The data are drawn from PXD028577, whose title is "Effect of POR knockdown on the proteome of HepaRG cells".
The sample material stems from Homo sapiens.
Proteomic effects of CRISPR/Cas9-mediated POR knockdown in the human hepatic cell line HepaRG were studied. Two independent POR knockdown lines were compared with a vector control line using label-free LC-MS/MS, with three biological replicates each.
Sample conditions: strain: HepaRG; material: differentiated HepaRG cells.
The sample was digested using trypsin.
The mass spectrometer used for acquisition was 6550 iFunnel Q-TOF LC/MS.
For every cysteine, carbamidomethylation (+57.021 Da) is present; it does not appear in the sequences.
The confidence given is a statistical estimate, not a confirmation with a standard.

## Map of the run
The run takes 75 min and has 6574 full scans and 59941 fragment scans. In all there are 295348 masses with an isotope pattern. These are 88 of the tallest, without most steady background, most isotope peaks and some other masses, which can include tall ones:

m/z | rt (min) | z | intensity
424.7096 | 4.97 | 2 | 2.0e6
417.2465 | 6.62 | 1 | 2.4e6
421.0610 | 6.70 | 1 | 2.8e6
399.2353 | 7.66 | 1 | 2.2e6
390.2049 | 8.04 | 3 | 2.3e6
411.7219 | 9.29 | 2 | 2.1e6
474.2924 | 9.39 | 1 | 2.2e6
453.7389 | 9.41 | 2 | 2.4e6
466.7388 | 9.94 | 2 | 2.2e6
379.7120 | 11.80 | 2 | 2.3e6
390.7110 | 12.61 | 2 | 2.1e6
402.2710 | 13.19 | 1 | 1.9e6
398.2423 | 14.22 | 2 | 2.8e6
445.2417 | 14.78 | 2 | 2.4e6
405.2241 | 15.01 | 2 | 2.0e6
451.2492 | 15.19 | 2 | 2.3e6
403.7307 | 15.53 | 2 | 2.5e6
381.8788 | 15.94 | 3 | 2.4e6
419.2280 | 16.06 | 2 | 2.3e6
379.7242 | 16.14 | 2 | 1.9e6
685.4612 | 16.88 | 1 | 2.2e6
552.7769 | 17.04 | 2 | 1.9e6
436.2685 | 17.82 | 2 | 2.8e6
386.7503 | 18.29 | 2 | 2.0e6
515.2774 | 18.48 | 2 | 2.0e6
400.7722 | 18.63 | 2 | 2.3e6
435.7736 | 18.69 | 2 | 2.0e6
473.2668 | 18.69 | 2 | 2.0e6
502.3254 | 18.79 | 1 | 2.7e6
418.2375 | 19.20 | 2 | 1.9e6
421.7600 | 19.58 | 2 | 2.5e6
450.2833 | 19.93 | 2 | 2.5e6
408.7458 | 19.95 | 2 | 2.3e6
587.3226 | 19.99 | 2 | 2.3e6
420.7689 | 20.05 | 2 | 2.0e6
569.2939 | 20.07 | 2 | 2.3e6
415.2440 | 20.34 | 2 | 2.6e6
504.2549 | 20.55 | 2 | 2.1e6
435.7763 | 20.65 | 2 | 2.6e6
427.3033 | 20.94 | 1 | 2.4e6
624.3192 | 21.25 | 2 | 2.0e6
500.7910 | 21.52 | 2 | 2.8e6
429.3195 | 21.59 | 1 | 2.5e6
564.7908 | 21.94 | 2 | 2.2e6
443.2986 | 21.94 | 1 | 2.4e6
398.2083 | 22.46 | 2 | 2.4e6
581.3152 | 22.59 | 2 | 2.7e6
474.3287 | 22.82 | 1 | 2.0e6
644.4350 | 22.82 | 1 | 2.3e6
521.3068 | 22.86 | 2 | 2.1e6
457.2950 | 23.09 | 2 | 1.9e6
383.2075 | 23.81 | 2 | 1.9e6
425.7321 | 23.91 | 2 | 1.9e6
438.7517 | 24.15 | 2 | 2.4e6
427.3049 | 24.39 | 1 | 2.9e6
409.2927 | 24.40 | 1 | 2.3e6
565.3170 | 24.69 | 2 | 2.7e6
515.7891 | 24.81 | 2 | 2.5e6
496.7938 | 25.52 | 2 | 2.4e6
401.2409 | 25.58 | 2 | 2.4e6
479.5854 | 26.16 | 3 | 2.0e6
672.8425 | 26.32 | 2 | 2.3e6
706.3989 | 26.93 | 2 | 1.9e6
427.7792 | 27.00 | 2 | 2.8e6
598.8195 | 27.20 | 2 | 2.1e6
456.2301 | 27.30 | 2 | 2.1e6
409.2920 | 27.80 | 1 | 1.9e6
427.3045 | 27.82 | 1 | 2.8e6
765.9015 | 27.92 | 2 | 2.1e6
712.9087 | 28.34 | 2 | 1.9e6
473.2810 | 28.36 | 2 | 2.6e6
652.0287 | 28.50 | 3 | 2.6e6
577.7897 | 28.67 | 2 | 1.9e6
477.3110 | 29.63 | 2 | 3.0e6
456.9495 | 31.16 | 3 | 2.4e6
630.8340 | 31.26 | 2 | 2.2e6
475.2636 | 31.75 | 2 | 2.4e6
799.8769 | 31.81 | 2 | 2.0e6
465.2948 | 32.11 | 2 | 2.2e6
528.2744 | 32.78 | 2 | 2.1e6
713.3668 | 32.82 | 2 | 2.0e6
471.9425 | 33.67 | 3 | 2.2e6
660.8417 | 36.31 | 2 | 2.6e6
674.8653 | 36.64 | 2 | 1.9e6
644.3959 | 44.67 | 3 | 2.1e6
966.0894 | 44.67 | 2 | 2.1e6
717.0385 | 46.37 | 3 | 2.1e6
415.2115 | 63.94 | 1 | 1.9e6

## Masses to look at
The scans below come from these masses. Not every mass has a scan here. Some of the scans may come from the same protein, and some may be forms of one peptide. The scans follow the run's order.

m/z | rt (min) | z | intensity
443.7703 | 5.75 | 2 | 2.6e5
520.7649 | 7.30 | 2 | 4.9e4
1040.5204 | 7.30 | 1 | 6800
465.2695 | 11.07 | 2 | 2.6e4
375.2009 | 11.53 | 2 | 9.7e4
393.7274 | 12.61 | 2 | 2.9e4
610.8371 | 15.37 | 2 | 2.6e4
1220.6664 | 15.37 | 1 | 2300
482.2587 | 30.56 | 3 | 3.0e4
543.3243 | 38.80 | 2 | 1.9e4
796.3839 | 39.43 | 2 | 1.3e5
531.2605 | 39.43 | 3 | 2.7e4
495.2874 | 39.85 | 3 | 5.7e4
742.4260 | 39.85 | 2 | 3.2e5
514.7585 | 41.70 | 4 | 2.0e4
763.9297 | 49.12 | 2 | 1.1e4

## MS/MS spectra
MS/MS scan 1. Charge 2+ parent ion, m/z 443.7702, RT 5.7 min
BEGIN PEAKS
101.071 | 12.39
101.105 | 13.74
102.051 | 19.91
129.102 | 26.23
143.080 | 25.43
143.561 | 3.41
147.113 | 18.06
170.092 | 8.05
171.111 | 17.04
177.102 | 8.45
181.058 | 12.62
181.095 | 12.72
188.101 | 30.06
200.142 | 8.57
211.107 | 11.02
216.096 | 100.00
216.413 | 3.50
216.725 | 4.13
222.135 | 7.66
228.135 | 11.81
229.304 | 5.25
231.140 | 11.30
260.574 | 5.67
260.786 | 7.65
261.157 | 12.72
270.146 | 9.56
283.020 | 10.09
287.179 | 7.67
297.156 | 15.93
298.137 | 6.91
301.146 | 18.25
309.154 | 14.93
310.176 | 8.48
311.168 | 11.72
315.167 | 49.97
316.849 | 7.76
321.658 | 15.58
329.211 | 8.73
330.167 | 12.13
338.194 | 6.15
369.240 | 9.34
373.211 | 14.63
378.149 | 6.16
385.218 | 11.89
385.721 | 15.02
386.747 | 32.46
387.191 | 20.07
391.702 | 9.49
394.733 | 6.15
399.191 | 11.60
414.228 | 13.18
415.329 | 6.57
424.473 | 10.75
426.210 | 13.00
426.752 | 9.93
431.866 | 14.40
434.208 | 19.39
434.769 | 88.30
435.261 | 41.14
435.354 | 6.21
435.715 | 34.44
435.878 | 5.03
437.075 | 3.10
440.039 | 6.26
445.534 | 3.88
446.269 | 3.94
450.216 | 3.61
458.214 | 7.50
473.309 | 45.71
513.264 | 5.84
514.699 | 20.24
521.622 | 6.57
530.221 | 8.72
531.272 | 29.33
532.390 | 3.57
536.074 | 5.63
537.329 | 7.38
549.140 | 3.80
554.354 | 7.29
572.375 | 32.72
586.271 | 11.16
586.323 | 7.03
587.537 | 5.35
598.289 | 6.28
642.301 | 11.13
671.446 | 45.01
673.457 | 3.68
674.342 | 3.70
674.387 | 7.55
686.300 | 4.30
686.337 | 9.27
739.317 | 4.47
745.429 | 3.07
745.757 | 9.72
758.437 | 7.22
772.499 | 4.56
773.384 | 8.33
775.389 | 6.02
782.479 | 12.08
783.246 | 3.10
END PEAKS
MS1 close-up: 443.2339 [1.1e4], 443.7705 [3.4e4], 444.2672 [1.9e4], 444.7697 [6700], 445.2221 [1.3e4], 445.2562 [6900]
Top hit: NTVVPTKK (firm, 99%)
Source protein: Endoplasmic reticulum chaperone BiP (HSPA5, P11021)
Identified fragments:
| m/z | ion |
|---|---|
| 129.102 | y1-H2O |
| 147.113 | y1 |
| 188.101 | a2 |
| 216.096 | b2 |
| 297.156 | b3-H2O |
| 298.137 | b3-NH3 |
| 315.167 | b3 |
| 386.747 | y7(2+) |
| 414.228 | b4 |
| 434.769 | prec-H2O(2+) |
| 435.261 | prec-NH3(2+) |
| 473.309 | y4 |
| 572.375 | y5 |
| 671.446 | y6 |
| 772.499 | y7 |

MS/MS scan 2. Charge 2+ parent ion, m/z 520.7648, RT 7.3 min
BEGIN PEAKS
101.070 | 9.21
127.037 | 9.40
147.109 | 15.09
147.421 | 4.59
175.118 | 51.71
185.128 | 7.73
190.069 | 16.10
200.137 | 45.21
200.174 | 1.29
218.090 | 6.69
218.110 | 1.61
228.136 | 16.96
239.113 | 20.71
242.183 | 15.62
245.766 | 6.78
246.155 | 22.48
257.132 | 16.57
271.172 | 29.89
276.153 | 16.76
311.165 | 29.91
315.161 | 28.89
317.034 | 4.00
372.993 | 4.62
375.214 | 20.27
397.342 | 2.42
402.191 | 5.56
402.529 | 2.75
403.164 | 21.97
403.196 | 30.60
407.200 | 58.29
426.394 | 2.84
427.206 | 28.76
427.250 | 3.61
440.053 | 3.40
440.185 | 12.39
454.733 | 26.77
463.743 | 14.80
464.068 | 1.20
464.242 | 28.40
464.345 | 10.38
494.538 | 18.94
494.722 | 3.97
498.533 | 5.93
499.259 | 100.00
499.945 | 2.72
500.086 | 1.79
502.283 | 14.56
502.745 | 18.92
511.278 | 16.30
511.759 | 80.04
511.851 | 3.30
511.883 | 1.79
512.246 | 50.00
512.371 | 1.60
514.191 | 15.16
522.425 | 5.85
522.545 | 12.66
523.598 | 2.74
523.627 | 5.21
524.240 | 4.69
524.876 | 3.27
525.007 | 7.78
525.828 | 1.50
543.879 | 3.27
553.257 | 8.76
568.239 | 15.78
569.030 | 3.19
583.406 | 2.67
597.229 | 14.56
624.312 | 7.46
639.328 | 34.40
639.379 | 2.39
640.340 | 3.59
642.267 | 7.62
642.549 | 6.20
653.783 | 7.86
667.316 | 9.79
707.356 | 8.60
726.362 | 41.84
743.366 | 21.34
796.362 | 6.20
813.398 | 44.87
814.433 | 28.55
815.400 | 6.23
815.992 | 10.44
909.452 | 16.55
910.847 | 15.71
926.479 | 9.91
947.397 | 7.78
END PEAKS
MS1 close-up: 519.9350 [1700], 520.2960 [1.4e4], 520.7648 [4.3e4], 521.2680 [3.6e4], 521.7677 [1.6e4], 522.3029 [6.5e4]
Top hit: [Carbamyl]-ALSSQHQAR (good, 85%); something else (speculative, 15%)
Source protein: Endoplasmic reticulum chaperone BiP (HSPA5, P11021)
Identified fragments:
| m/z | ion |
|---|---|
| 101.070 | imm(Q) |
| 175.118 | y1 |
| 200.137 | a2 |
| 228.136 | b2 |
| 246.155 | y2 |
| 315.161 | b3 |
| 402.191 | b4 |
| 407.200 | y7(2+) |
| 440.185 | internal SSQH |
| 454.733 | y8-H2O(2+) |
| 463.743 | y8(2+) |
| 511.278 | y4 |
| 511.759 | prec-H2O(2+) |
| 512.246 | prec-NH3(2+) |
| 639.328 | y5 |
| 667.316 | b6 |
| 726.362 | y6 |
| 796.362 | y7-NH3 |
| 813.398 | y7 |
| 909.452 | y8-NH3 |
| 926.479 | y8 |

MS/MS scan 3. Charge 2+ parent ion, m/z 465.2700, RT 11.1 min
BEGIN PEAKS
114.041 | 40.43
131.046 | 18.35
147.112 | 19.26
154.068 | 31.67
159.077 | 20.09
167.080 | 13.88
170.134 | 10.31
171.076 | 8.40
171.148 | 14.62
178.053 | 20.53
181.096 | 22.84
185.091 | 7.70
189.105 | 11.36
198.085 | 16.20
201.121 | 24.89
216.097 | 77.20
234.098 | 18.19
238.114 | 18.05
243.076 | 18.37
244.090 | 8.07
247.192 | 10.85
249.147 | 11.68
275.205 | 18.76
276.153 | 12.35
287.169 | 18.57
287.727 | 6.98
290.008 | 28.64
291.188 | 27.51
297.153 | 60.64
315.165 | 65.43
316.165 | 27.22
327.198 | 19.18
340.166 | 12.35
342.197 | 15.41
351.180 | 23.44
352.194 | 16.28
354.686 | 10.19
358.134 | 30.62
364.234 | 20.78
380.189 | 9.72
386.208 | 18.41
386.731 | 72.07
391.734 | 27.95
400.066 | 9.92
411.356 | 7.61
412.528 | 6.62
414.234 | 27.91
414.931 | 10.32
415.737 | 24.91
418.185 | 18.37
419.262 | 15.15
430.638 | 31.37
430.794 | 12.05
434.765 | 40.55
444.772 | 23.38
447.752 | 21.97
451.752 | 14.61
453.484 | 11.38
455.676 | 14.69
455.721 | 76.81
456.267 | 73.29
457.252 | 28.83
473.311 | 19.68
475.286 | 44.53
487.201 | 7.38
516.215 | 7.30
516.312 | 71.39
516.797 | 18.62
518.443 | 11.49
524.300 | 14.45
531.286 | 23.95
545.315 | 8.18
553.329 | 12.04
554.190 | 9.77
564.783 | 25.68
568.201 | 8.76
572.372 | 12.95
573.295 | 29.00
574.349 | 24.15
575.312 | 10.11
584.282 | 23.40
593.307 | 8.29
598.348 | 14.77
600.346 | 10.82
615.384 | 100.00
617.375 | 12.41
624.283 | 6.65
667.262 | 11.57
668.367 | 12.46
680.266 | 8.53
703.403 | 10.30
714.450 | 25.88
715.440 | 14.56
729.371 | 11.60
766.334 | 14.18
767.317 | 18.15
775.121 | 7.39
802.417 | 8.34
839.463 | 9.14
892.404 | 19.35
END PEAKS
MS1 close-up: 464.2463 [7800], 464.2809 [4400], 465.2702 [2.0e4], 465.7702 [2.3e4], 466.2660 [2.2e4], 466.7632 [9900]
Against scan 1, the neutral mass is about 43.00 Da heavier. Shared peaks include that scan's b2, b3, b4 and y1. Shifted by that mass: that scan's y4 to 516.312, y5 to 615.384, y6 to 714.450.
Top hit: NTVVPTK[Carbamyl]K (good, 85%); something else (speculative, 15%)
Source protein: Endoplasmic reticulum chaperone BiP (HSPA5, P11021)
Identified fragments:
| m/z | ion |
|---|---|
| 147.112 | y1 |
| 198.085 | b2-H2O |
| 216.097 | b2 |
| 287.169 | a3 |
| 297.153 | b3-H2O |
| 315.165 | b3 |
| 414.234 | b4 |
| 419.262 | y3 |
| 456.267 | prec-H2O(2+) |
| 516.312 | y4 |
| 615.384 | y5 |
| 714.450 | y6 |

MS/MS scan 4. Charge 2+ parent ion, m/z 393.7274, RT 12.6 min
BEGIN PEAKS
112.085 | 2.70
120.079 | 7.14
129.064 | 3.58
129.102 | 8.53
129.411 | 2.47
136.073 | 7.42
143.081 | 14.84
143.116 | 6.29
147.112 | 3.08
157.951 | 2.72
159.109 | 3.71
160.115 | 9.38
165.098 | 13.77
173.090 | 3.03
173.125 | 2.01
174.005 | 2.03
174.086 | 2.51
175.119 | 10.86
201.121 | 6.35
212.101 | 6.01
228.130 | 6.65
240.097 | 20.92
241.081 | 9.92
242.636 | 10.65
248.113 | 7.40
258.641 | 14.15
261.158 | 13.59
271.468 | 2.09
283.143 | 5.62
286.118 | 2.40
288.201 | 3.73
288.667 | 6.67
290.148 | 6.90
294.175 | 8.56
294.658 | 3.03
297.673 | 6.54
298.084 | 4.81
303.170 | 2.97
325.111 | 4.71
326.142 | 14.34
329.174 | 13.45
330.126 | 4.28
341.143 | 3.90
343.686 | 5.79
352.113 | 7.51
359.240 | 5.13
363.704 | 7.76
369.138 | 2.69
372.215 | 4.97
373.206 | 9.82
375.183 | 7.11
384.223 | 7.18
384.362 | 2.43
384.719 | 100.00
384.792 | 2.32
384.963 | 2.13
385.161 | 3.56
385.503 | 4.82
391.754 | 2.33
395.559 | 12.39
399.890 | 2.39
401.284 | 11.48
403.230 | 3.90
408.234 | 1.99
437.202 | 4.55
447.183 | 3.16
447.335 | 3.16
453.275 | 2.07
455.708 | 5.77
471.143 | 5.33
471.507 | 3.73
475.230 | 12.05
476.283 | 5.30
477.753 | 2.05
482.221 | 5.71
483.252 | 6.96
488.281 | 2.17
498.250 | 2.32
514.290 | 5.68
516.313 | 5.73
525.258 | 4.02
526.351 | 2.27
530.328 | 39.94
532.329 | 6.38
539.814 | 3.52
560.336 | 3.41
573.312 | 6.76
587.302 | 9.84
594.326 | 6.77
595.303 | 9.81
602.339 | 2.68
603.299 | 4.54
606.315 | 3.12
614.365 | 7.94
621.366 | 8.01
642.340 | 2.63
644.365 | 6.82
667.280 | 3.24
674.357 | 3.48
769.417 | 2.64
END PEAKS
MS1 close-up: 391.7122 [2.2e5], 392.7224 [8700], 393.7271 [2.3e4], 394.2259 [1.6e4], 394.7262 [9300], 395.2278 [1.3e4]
Top hit: AAQILDR (good, 95%)
Source protein: tRNA wybutosine-synthesizing protein 5 (TYW5, A2RUC4)
Identified fragments:
| m/z | ion |
|---|---|
| 112.085 | imm(R-NH3) |
| 143.081 | b2 |
| 175.119 | y1 |
| 290.148 | y2 |
| 384.223 | b4 |
| 384.719 | prec-H2O(2+) |
| 403.230 | y3 |
| 516.313 | y4 |
| 594.326 | b6-H2O |
| 595.303 | b6-NH3 |
| 644.365 | y5 |

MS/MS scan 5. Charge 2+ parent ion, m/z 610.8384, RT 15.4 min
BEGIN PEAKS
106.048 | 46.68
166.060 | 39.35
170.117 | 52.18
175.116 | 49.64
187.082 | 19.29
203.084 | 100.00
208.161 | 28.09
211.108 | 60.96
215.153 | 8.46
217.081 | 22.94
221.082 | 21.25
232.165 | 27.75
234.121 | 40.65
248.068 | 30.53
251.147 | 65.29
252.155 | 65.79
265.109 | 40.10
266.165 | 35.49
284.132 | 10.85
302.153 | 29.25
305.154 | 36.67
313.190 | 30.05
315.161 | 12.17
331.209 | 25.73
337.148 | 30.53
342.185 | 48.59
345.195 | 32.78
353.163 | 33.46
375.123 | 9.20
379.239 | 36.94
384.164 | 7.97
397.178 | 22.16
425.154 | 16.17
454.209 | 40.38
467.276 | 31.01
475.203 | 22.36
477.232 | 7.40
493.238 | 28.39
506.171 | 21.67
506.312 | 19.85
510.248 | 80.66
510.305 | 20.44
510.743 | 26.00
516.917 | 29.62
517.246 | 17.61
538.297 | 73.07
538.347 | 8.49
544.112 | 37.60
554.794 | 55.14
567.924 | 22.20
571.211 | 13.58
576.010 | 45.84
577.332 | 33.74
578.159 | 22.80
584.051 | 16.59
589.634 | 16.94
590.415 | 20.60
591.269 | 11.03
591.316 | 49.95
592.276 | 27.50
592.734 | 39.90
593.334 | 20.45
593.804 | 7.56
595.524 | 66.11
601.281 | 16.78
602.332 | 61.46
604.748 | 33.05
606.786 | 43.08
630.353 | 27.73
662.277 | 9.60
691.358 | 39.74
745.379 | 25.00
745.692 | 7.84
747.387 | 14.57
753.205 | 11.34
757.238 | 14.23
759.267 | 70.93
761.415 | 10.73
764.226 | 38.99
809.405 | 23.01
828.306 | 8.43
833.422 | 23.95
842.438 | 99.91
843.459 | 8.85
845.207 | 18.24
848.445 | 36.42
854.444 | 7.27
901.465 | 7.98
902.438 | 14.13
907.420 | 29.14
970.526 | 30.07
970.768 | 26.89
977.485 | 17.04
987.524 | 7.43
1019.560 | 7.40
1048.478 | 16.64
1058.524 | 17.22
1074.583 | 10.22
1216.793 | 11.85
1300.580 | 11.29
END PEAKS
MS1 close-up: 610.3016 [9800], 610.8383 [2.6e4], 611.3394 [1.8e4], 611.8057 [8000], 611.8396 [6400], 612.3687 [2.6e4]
Top hit: IHKPDPWLSK (good, 90%)
Source protein: Peroxisomal bifunctional enzyme (EHHADH, Q08426)
Identified fragments:
| m/z | ion |
|---|---|
| 251.147 | b2 |
| 379.239 | b3 |
| 591.316 | b5 |
| 602.332 | prec-NH3(2+) |
| 630.353 | y5 |
| 745.379 | y6 |
| 842.438 | y7 |
| 970.526 | y8 |
| 987.524 | b8 |
| 1074.583 | b9 |

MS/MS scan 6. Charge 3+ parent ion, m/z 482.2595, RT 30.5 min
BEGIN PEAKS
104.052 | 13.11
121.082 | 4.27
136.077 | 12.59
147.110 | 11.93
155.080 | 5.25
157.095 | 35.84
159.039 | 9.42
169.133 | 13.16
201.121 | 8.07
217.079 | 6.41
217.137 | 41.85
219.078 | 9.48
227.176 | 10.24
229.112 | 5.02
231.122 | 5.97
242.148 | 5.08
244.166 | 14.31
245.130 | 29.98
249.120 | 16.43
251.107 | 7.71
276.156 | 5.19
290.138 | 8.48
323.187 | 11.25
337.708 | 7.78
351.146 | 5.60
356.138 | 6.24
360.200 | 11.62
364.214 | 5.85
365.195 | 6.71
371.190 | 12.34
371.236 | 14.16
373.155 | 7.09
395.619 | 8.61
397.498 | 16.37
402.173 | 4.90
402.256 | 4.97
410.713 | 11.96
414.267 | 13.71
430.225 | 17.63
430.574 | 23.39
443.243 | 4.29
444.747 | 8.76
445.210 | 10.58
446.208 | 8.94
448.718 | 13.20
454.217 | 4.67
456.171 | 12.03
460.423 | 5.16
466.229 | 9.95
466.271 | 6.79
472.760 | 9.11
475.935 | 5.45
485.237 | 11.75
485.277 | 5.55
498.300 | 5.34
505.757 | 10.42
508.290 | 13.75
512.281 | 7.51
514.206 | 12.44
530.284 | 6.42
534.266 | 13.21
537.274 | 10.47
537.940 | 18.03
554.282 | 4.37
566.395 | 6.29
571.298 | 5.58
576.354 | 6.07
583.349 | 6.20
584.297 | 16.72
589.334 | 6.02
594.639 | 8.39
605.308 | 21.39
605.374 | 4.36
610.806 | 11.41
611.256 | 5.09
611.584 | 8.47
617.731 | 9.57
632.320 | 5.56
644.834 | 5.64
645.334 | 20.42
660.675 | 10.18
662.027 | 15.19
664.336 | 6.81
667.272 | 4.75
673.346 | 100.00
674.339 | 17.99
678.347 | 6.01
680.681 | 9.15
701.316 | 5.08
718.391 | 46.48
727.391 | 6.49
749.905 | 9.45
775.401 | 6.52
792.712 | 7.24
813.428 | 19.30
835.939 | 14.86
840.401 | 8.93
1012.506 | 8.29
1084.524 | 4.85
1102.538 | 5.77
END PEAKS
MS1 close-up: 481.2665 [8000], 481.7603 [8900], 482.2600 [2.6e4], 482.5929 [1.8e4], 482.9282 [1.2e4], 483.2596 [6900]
Top hit: VGFTNISHMLTPK (firm, 99%)
Source protein: Dimethylglycine dehydrogenase, mitochondrial (DMGDH, Q9UI17)
Identified fragments:
| m/z | ion |
|---|---|
| 104.052 | imm(M) |
| 147.110 | y1 |
| 157.095 | b2 |
| 244.166 | y2 |
| 356.138 | internal SHM |
| 430.225 | y11(3+) |
| 485.237 | b9-H2O(2+) |
| 571.298 | y10(2+) |
| 589.334 | y5 |
| 644.834 | y11(2+) |
| 664.336 | y12-H2O(2+) |
| 673.346 | y12(2+) |
| 813.428 | y7 |

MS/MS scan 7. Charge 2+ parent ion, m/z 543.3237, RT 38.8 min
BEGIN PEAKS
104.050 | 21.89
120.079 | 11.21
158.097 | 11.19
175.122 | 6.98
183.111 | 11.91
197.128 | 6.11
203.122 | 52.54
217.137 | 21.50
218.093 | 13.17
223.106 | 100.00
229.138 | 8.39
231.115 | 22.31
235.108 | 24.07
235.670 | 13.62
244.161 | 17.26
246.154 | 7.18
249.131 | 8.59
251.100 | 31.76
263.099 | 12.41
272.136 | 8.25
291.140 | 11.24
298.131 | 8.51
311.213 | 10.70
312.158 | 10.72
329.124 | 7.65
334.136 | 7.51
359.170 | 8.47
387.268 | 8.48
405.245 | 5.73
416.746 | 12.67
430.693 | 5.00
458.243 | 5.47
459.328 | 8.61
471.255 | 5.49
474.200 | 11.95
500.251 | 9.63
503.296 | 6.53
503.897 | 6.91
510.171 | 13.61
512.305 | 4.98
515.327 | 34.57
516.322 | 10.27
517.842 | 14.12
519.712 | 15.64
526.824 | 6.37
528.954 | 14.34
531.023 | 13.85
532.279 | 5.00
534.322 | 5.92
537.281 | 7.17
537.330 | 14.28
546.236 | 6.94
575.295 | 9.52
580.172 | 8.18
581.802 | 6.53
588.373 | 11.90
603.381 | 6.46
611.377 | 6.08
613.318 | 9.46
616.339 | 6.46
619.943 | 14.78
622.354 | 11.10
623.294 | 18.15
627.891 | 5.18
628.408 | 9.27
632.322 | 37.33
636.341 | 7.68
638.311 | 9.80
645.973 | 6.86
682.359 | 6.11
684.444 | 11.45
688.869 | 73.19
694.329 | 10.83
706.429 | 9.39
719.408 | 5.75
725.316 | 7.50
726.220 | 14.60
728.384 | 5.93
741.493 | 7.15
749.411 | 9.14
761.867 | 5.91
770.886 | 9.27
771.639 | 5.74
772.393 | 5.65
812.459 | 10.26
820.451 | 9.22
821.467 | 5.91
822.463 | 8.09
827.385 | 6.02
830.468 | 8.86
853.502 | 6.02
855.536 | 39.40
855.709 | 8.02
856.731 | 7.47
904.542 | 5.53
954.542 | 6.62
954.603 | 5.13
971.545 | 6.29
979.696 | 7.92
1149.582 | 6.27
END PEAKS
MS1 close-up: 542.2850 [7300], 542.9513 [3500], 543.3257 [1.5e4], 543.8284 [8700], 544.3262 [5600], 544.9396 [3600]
Top hit: MVNLLQIVR (good, 90%)
Source protein: NADH dehydrogenase [ubiquinone] 1 beta subcomplex subunit 1 (NDUFB1, O75438)
Identified fragments:
| m/z | ion |
|---|---|
| 104.050 | imm(M) |
| 203.122 | a2 |
| 231.115 | b2 |
| 387.268 | y3 |
| 458.243 | b4 |
| 515.327 | y4 |
| 534.322 | prec-H2O(2+) |
| 611.377 | y5-NH3 |
| 628.408 | y5 |
| 682.359 | b6-NH3 |
| 741.493 | y6 |
| 812.459 | b7 |
| 855.536 | y7 |
| 954.603 | y8 |

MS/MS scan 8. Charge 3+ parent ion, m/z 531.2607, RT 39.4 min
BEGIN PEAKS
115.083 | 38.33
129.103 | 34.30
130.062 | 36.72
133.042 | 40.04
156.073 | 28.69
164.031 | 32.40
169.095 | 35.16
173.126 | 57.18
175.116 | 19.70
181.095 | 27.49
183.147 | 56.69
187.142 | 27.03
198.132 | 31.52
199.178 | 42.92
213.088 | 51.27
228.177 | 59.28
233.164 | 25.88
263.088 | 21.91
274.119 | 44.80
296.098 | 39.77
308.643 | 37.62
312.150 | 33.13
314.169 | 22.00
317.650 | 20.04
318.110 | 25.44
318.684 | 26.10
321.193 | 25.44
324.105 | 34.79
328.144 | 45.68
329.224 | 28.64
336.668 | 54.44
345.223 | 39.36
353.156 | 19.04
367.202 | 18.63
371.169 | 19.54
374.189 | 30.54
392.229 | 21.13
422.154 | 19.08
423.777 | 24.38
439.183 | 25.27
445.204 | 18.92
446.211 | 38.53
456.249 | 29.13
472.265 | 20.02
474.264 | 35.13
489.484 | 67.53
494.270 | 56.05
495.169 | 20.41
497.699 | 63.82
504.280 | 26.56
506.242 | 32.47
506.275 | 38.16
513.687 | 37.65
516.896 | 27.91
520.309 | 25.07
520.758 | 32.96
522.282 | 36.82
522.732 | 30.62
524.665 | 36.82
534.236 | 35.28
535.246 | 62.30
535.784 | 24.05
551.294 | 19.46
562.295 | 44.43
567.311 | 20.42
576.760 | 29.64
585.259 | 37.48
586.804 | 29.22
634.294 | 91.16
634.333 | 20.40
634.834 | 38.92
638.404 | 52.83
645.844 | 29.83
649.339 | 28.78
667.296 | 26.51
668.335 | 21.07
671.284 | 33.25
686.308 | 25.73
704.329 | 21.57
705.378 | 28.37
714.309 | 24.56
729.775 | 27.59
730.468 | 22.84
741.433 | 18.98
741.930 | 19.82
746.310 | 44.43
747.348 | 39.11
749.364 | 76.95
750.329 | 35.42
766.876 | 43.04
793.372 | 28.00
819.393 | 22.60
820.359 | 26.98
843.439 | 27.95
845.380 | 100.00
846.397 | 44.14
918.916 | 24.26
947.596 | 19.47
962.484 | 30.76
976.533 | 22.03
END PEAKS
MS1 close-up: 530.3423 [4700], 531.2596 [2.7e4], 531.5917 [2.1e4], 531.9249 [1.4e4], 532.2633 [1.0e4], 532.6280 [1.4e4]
Top hit: YCPIPDVLCELGR (firm, 99%)
Source protein: Peroxisomal bifunctional enzyme (EHHADH, Q08426)
Identified fragments:
| m/z | ion |
|---|---|
| 133.042 | imm(C(cam)) |
| 175.116 | y1 |
| 308.643 | y5-H2O(2+) |
| 317.650 | y5(2+) |
| 324.105 | b2 |
| 345.223 | y3 |
| 374.189 | y6(2+) |
| 456.249 | y4-H2O |
| 474.264 | y4 |
| 506.242 | a4 |
| 520.758 | y9-H2O(2+) |
| 534.236 | b4 |
| 634.294 | y5 |
| 634.834 | y11(2+) |
| 746.310 | b6 |
| 845.380 | b7 |

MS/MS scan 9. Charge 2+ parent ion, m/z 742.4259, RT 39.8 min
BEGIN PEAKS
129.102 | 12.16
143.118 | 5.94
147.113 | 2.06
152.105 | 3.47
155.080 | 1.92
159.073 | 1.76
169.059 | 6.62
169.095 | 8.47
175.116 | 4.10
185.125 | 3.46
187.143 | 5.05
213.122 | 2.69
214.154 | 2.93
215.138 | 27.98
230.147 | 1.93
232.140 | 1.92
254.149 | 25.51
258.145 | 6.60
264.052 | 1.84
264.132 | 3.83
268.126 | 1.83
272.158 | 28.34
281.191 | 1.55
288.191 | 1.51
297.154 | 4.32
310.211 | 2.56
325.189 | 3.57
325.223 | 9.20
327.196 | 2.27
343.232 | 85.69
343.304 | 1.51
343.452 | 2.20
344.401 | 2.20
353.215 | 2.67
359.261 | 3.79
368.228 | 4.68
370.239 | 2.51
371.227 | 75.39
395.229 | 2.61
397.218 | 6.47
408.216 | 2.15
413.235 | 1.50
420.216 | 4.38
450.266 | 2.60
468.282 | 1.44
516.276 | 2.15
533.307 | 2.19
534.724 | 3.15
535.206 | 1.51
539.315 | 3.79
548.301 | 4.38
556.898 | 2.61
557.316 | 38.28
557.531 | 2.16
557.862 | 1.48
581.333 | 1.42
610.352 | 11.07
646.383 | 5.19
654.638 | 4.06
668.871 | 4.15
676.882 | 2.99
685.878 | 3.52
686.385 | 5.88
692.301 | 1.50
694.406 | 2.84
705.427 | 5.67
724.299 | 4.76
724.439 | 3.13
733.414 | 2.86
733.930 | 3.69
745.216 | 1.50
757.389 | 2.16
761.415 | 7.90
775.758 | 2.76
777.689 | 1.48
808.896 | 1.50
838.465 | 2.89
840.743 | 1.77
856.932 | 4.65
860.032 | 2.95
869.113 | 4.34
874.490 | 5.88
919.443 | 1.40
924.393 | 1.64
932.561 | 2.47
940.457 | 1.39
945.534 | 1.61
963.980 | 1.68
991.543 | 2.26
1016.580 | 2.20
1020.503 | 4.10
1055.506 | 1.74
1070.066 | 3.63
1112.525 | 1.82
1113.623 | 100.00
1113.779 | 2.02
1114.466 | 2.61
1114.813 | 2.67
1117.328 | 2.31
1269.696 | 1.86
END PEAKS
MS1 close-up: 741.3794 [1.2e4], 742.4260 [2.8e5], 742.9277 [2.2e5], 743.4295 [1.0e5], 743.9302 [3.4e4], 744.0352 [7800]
Top hit: LTGVPAALDLITSGR (firm, 99%)
Source protein: Peroxisomal bifunctional enzyme (EHHADH, Q08426)
Identified fragments:
| m/z | ion |
|---|---|
| 169.095 | internal PA |
| 175.116 | y1 |
| 187.143 | a2 |
| 215.138 | b2 |
| 232.140 | y2 |
| 254.149 | b3-H2O |
| 258.145 | internal TGV |
| 272.158 | b3 |
| 343.232 | a4 |
| 353.215 | b4-H2O |
| 371.227 | b4 |
| 413.235 | internal ALDL |
| 420.216 | y4 |
| 450.266 | b5-H2O |
| 468.282 | b5 |
| 516.276 | y5-NH3 |
| 533.307 | y5 |
| 539.315 | b6 |
| 548.301 | y11-H2O(2+) |
| 557.316 | y11(2+) |
| 610.352 | b7 |
| 646.383 | y6 |
| 676.882 | y14-H2O(2+) |
| 685.878 | y14(2+) |
| 686.385 | y14(2+) 13C |
| 705.427 | b8-H2O |
| 733.414 | prec-H2O(2+) |
| 761.415 | y7 |
| 838.465 | b9 |
| 874.490 | y8 |
| 945.534 | y9 |
| 1016.580 | y10 |
| 1113.623 | y11 |
| 1269.696 | y13 |

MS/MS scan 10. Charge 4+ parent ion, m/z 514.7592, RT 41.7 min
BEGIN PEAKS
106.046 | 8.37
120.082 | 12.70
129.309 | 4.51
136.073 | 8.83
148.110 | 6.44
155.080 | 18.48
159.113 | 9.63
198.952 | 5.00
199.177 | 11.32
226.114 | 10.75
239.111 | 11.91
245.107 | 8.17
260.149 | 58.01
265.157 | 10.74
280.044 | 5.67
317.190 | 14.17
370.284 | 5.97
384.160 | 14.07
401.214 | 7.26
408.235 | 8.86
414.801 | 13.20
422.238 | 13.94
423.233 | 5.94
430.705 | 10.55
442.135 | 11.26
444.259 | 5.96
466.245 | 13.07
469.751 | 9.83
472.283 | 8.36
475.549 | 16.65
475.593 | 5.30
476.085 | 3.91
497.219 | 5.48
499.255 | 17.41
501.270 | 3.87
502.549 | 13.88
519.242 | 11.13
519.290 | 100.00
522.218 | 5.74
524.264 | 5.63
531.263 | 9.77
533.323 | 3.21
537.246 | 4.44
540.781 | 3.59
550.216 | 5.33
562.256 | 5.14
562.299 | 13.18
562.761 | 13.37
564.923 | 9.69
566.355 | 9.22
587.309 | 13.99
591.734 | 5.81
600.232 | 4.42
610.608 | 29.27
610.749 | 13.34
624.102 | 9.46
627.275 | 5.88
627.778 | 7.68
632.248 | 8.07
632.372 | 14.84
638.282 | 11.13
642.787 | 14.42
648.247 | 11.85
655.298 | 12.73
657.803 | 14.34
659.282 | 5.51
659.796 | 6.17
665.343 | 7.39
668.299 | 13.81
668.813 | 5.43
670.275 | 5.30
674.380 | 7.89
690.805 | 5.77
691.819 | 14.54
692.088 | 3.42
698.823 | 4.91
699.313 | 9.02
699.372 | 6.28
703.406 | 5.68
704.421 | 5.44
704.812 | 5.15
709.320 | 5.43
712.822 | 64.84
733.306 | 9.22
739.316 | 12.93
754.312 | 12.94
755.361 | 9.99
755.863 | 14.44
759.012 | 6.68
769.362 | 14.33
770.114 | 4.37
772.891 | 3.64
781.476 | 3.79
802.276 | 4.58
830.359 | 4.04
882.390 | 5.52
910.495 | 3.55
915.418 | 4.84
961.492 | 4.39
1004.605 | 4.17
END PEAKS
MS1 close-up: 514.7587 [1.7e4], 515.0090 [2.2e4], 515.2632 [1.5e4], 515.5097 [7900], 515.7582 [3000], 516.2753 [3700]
Top hit: IIGLDQVAGMSETALPGAFK with a calcium ion in place of two protons (+37.947 Da) (unlocalised) (tentative, 40%); something else (tentative, 60%)
Source protein: Myosin-9 (MYH9, P35579), if the peptide is right
Identified fragments:
| m/z | ion |
|---|---|
| 120.082 | imm(F) |
| 199.177 | a2 |
| 260.149 | y5(2+) |
| 422.238 | y4 |
| 519.290 | y5 |
| 632.372 | y6 |
| 703.406 | y7 |
| 830.359 | y16(2+) |
| 915.418 | y18(2+) |

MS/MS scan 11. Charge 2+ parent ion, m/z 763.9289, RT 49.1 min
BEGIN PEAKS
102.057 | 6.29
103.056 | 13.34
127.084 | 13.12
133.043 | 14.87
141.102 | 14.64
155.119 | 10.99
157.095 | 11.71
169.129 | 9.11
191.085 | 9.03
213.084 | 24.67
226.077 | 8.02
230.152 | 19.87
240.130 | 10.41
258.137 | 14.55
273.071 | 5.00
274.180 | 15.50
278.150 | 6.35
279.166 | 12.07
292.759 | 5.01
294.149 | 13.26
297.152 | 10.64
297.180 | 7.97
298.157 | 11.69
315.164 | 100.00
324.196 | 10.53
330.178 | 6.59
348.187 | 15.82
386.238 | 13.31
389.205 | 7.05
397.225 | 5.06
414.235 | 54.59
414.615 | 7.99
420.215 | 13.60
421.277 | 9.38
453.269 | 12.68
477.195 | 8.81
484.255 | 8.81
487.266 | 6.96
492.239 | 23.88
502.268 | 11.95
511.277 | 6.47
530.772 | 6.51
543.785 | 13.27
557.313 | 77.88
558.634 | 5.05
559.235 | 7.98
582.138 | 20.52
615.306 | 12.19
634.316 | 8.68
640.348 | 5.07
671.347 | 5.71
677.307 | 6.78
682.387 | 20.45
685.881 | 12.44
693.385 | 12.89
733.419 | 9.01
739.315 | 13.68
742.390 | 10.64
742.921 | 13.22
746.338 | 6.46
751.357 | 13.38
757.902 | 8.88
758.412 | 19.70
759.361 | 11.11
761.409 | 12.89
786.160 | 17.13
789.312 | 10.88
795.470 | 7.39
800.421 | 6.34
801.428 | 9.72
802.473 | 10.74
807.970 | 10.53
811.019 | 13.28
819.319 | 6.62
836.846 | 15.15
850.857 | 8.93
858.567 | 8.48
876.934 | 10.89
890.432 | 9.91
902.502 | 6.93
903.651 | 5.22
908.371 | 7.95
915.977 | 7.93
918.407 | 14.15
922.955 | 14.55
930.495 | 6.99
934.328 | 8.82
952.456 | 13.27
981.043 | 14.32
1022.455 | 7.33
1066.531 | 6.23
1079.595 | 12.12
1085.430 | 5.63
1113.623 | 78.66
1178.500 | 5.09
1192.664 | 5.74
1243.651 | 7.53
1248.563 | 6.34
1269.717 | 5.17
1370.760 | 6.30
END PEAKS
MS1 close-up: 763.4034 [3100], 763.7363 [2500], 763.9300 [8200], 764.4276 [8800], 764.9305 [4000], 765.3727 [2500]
Compared with scan 9, the neutral mass is about 43.01 Da heavier. Recurring here: scan 9's y4, y7, y11, y11(2+), y13 and y14(2+). Shifted by that mass: scan 9's b3 to 315.164, b4 to 414.235, b5 to 511.277.
Top hit: [Carbamyl]-LTGVPAALDLITSGR (good, 90%)
Source protein: Peroxisomal bifunctional enzyme (EHHADH, Q08426)
Identified fragments:
| m/z | ion |
|---|---|
| 157.095 | b1 |
| 230.152 | a2 |
| 240.130 | b2-H2O |
| 297.152 | b3-H2O |
| 315.164 | b3 |
| 386.238 | a4 |
| 414.235 | b4 |
| 420.215 | y4 |
| 511.277 | b5 |
| 557.313 | y11(2+) |
| 685.881 | y14(2+) |
| 761.409 | y7 |
| 1113.623 | y11 |
| 1269.717 | y13 |
| 1370.760 | y14 |

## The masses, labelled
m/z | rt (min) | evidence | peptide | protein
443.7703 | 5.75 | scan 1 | NTVVPTKK | HSPA5
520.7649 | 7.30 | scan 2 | [Carbamyl]-ALSSQHQAR | HSPA5
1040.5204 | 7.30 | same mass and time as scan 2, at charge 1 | [Carbamyl]-ALSSQHQAR | HSPA5
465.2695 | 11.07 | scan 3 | NTVVPTK[Carbamyl]K | HSPA5
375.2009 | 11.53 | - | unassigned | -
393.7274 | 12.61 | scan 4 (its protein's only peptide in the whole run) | AAQILDR | TYW5 (rests on one peptide)
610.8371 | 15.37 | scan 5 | IHKPDPWLSK | EHHADH
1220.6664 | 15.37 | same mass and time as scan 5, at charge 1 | IHKPDPWLSK | EHHADH
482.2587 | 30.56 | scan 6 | VGFTNISHMLTPK | DMGDH
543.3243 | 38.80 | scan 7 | MVNLLQIVR | NDUFB1
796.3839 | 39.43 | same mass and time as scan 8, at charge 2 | YCPIPDVLCELGR | EHHADH
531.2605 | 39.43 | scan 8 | YCPIPDVLCELGR | EHHADH
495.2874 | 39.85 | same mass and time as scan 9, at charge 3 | LTGVPAALDLITSGR | EHHADH
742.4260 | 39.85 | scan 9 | LTGVPAALDLITSGR | EHHADH
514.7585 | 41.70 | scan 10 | IIGLDQVAGMSETALPGAFK plus a calcium ion in place of two protons (+37.947 Da), site not determined (only a guess) | MYH9, if the peptide is right
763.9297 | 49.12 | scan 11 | [Carbamyl]-LTGVPAALDLITSGR | EHHADH

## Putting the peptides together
- Scans 1, 2 and 3: 2 peptides of Endoplasmic reticulum chaperone BiP (HSPA5, P11021). These scans cover residues 298-306 and 440-447 of its 654 residues.
- Scans 5, 8, 9 and 11: 3 peptides of Peroxisomal bifunctional enzyme (EHHADH, Q08426). These scans cover residues 142-156, 558-570 and 589-598 of its 723 residues.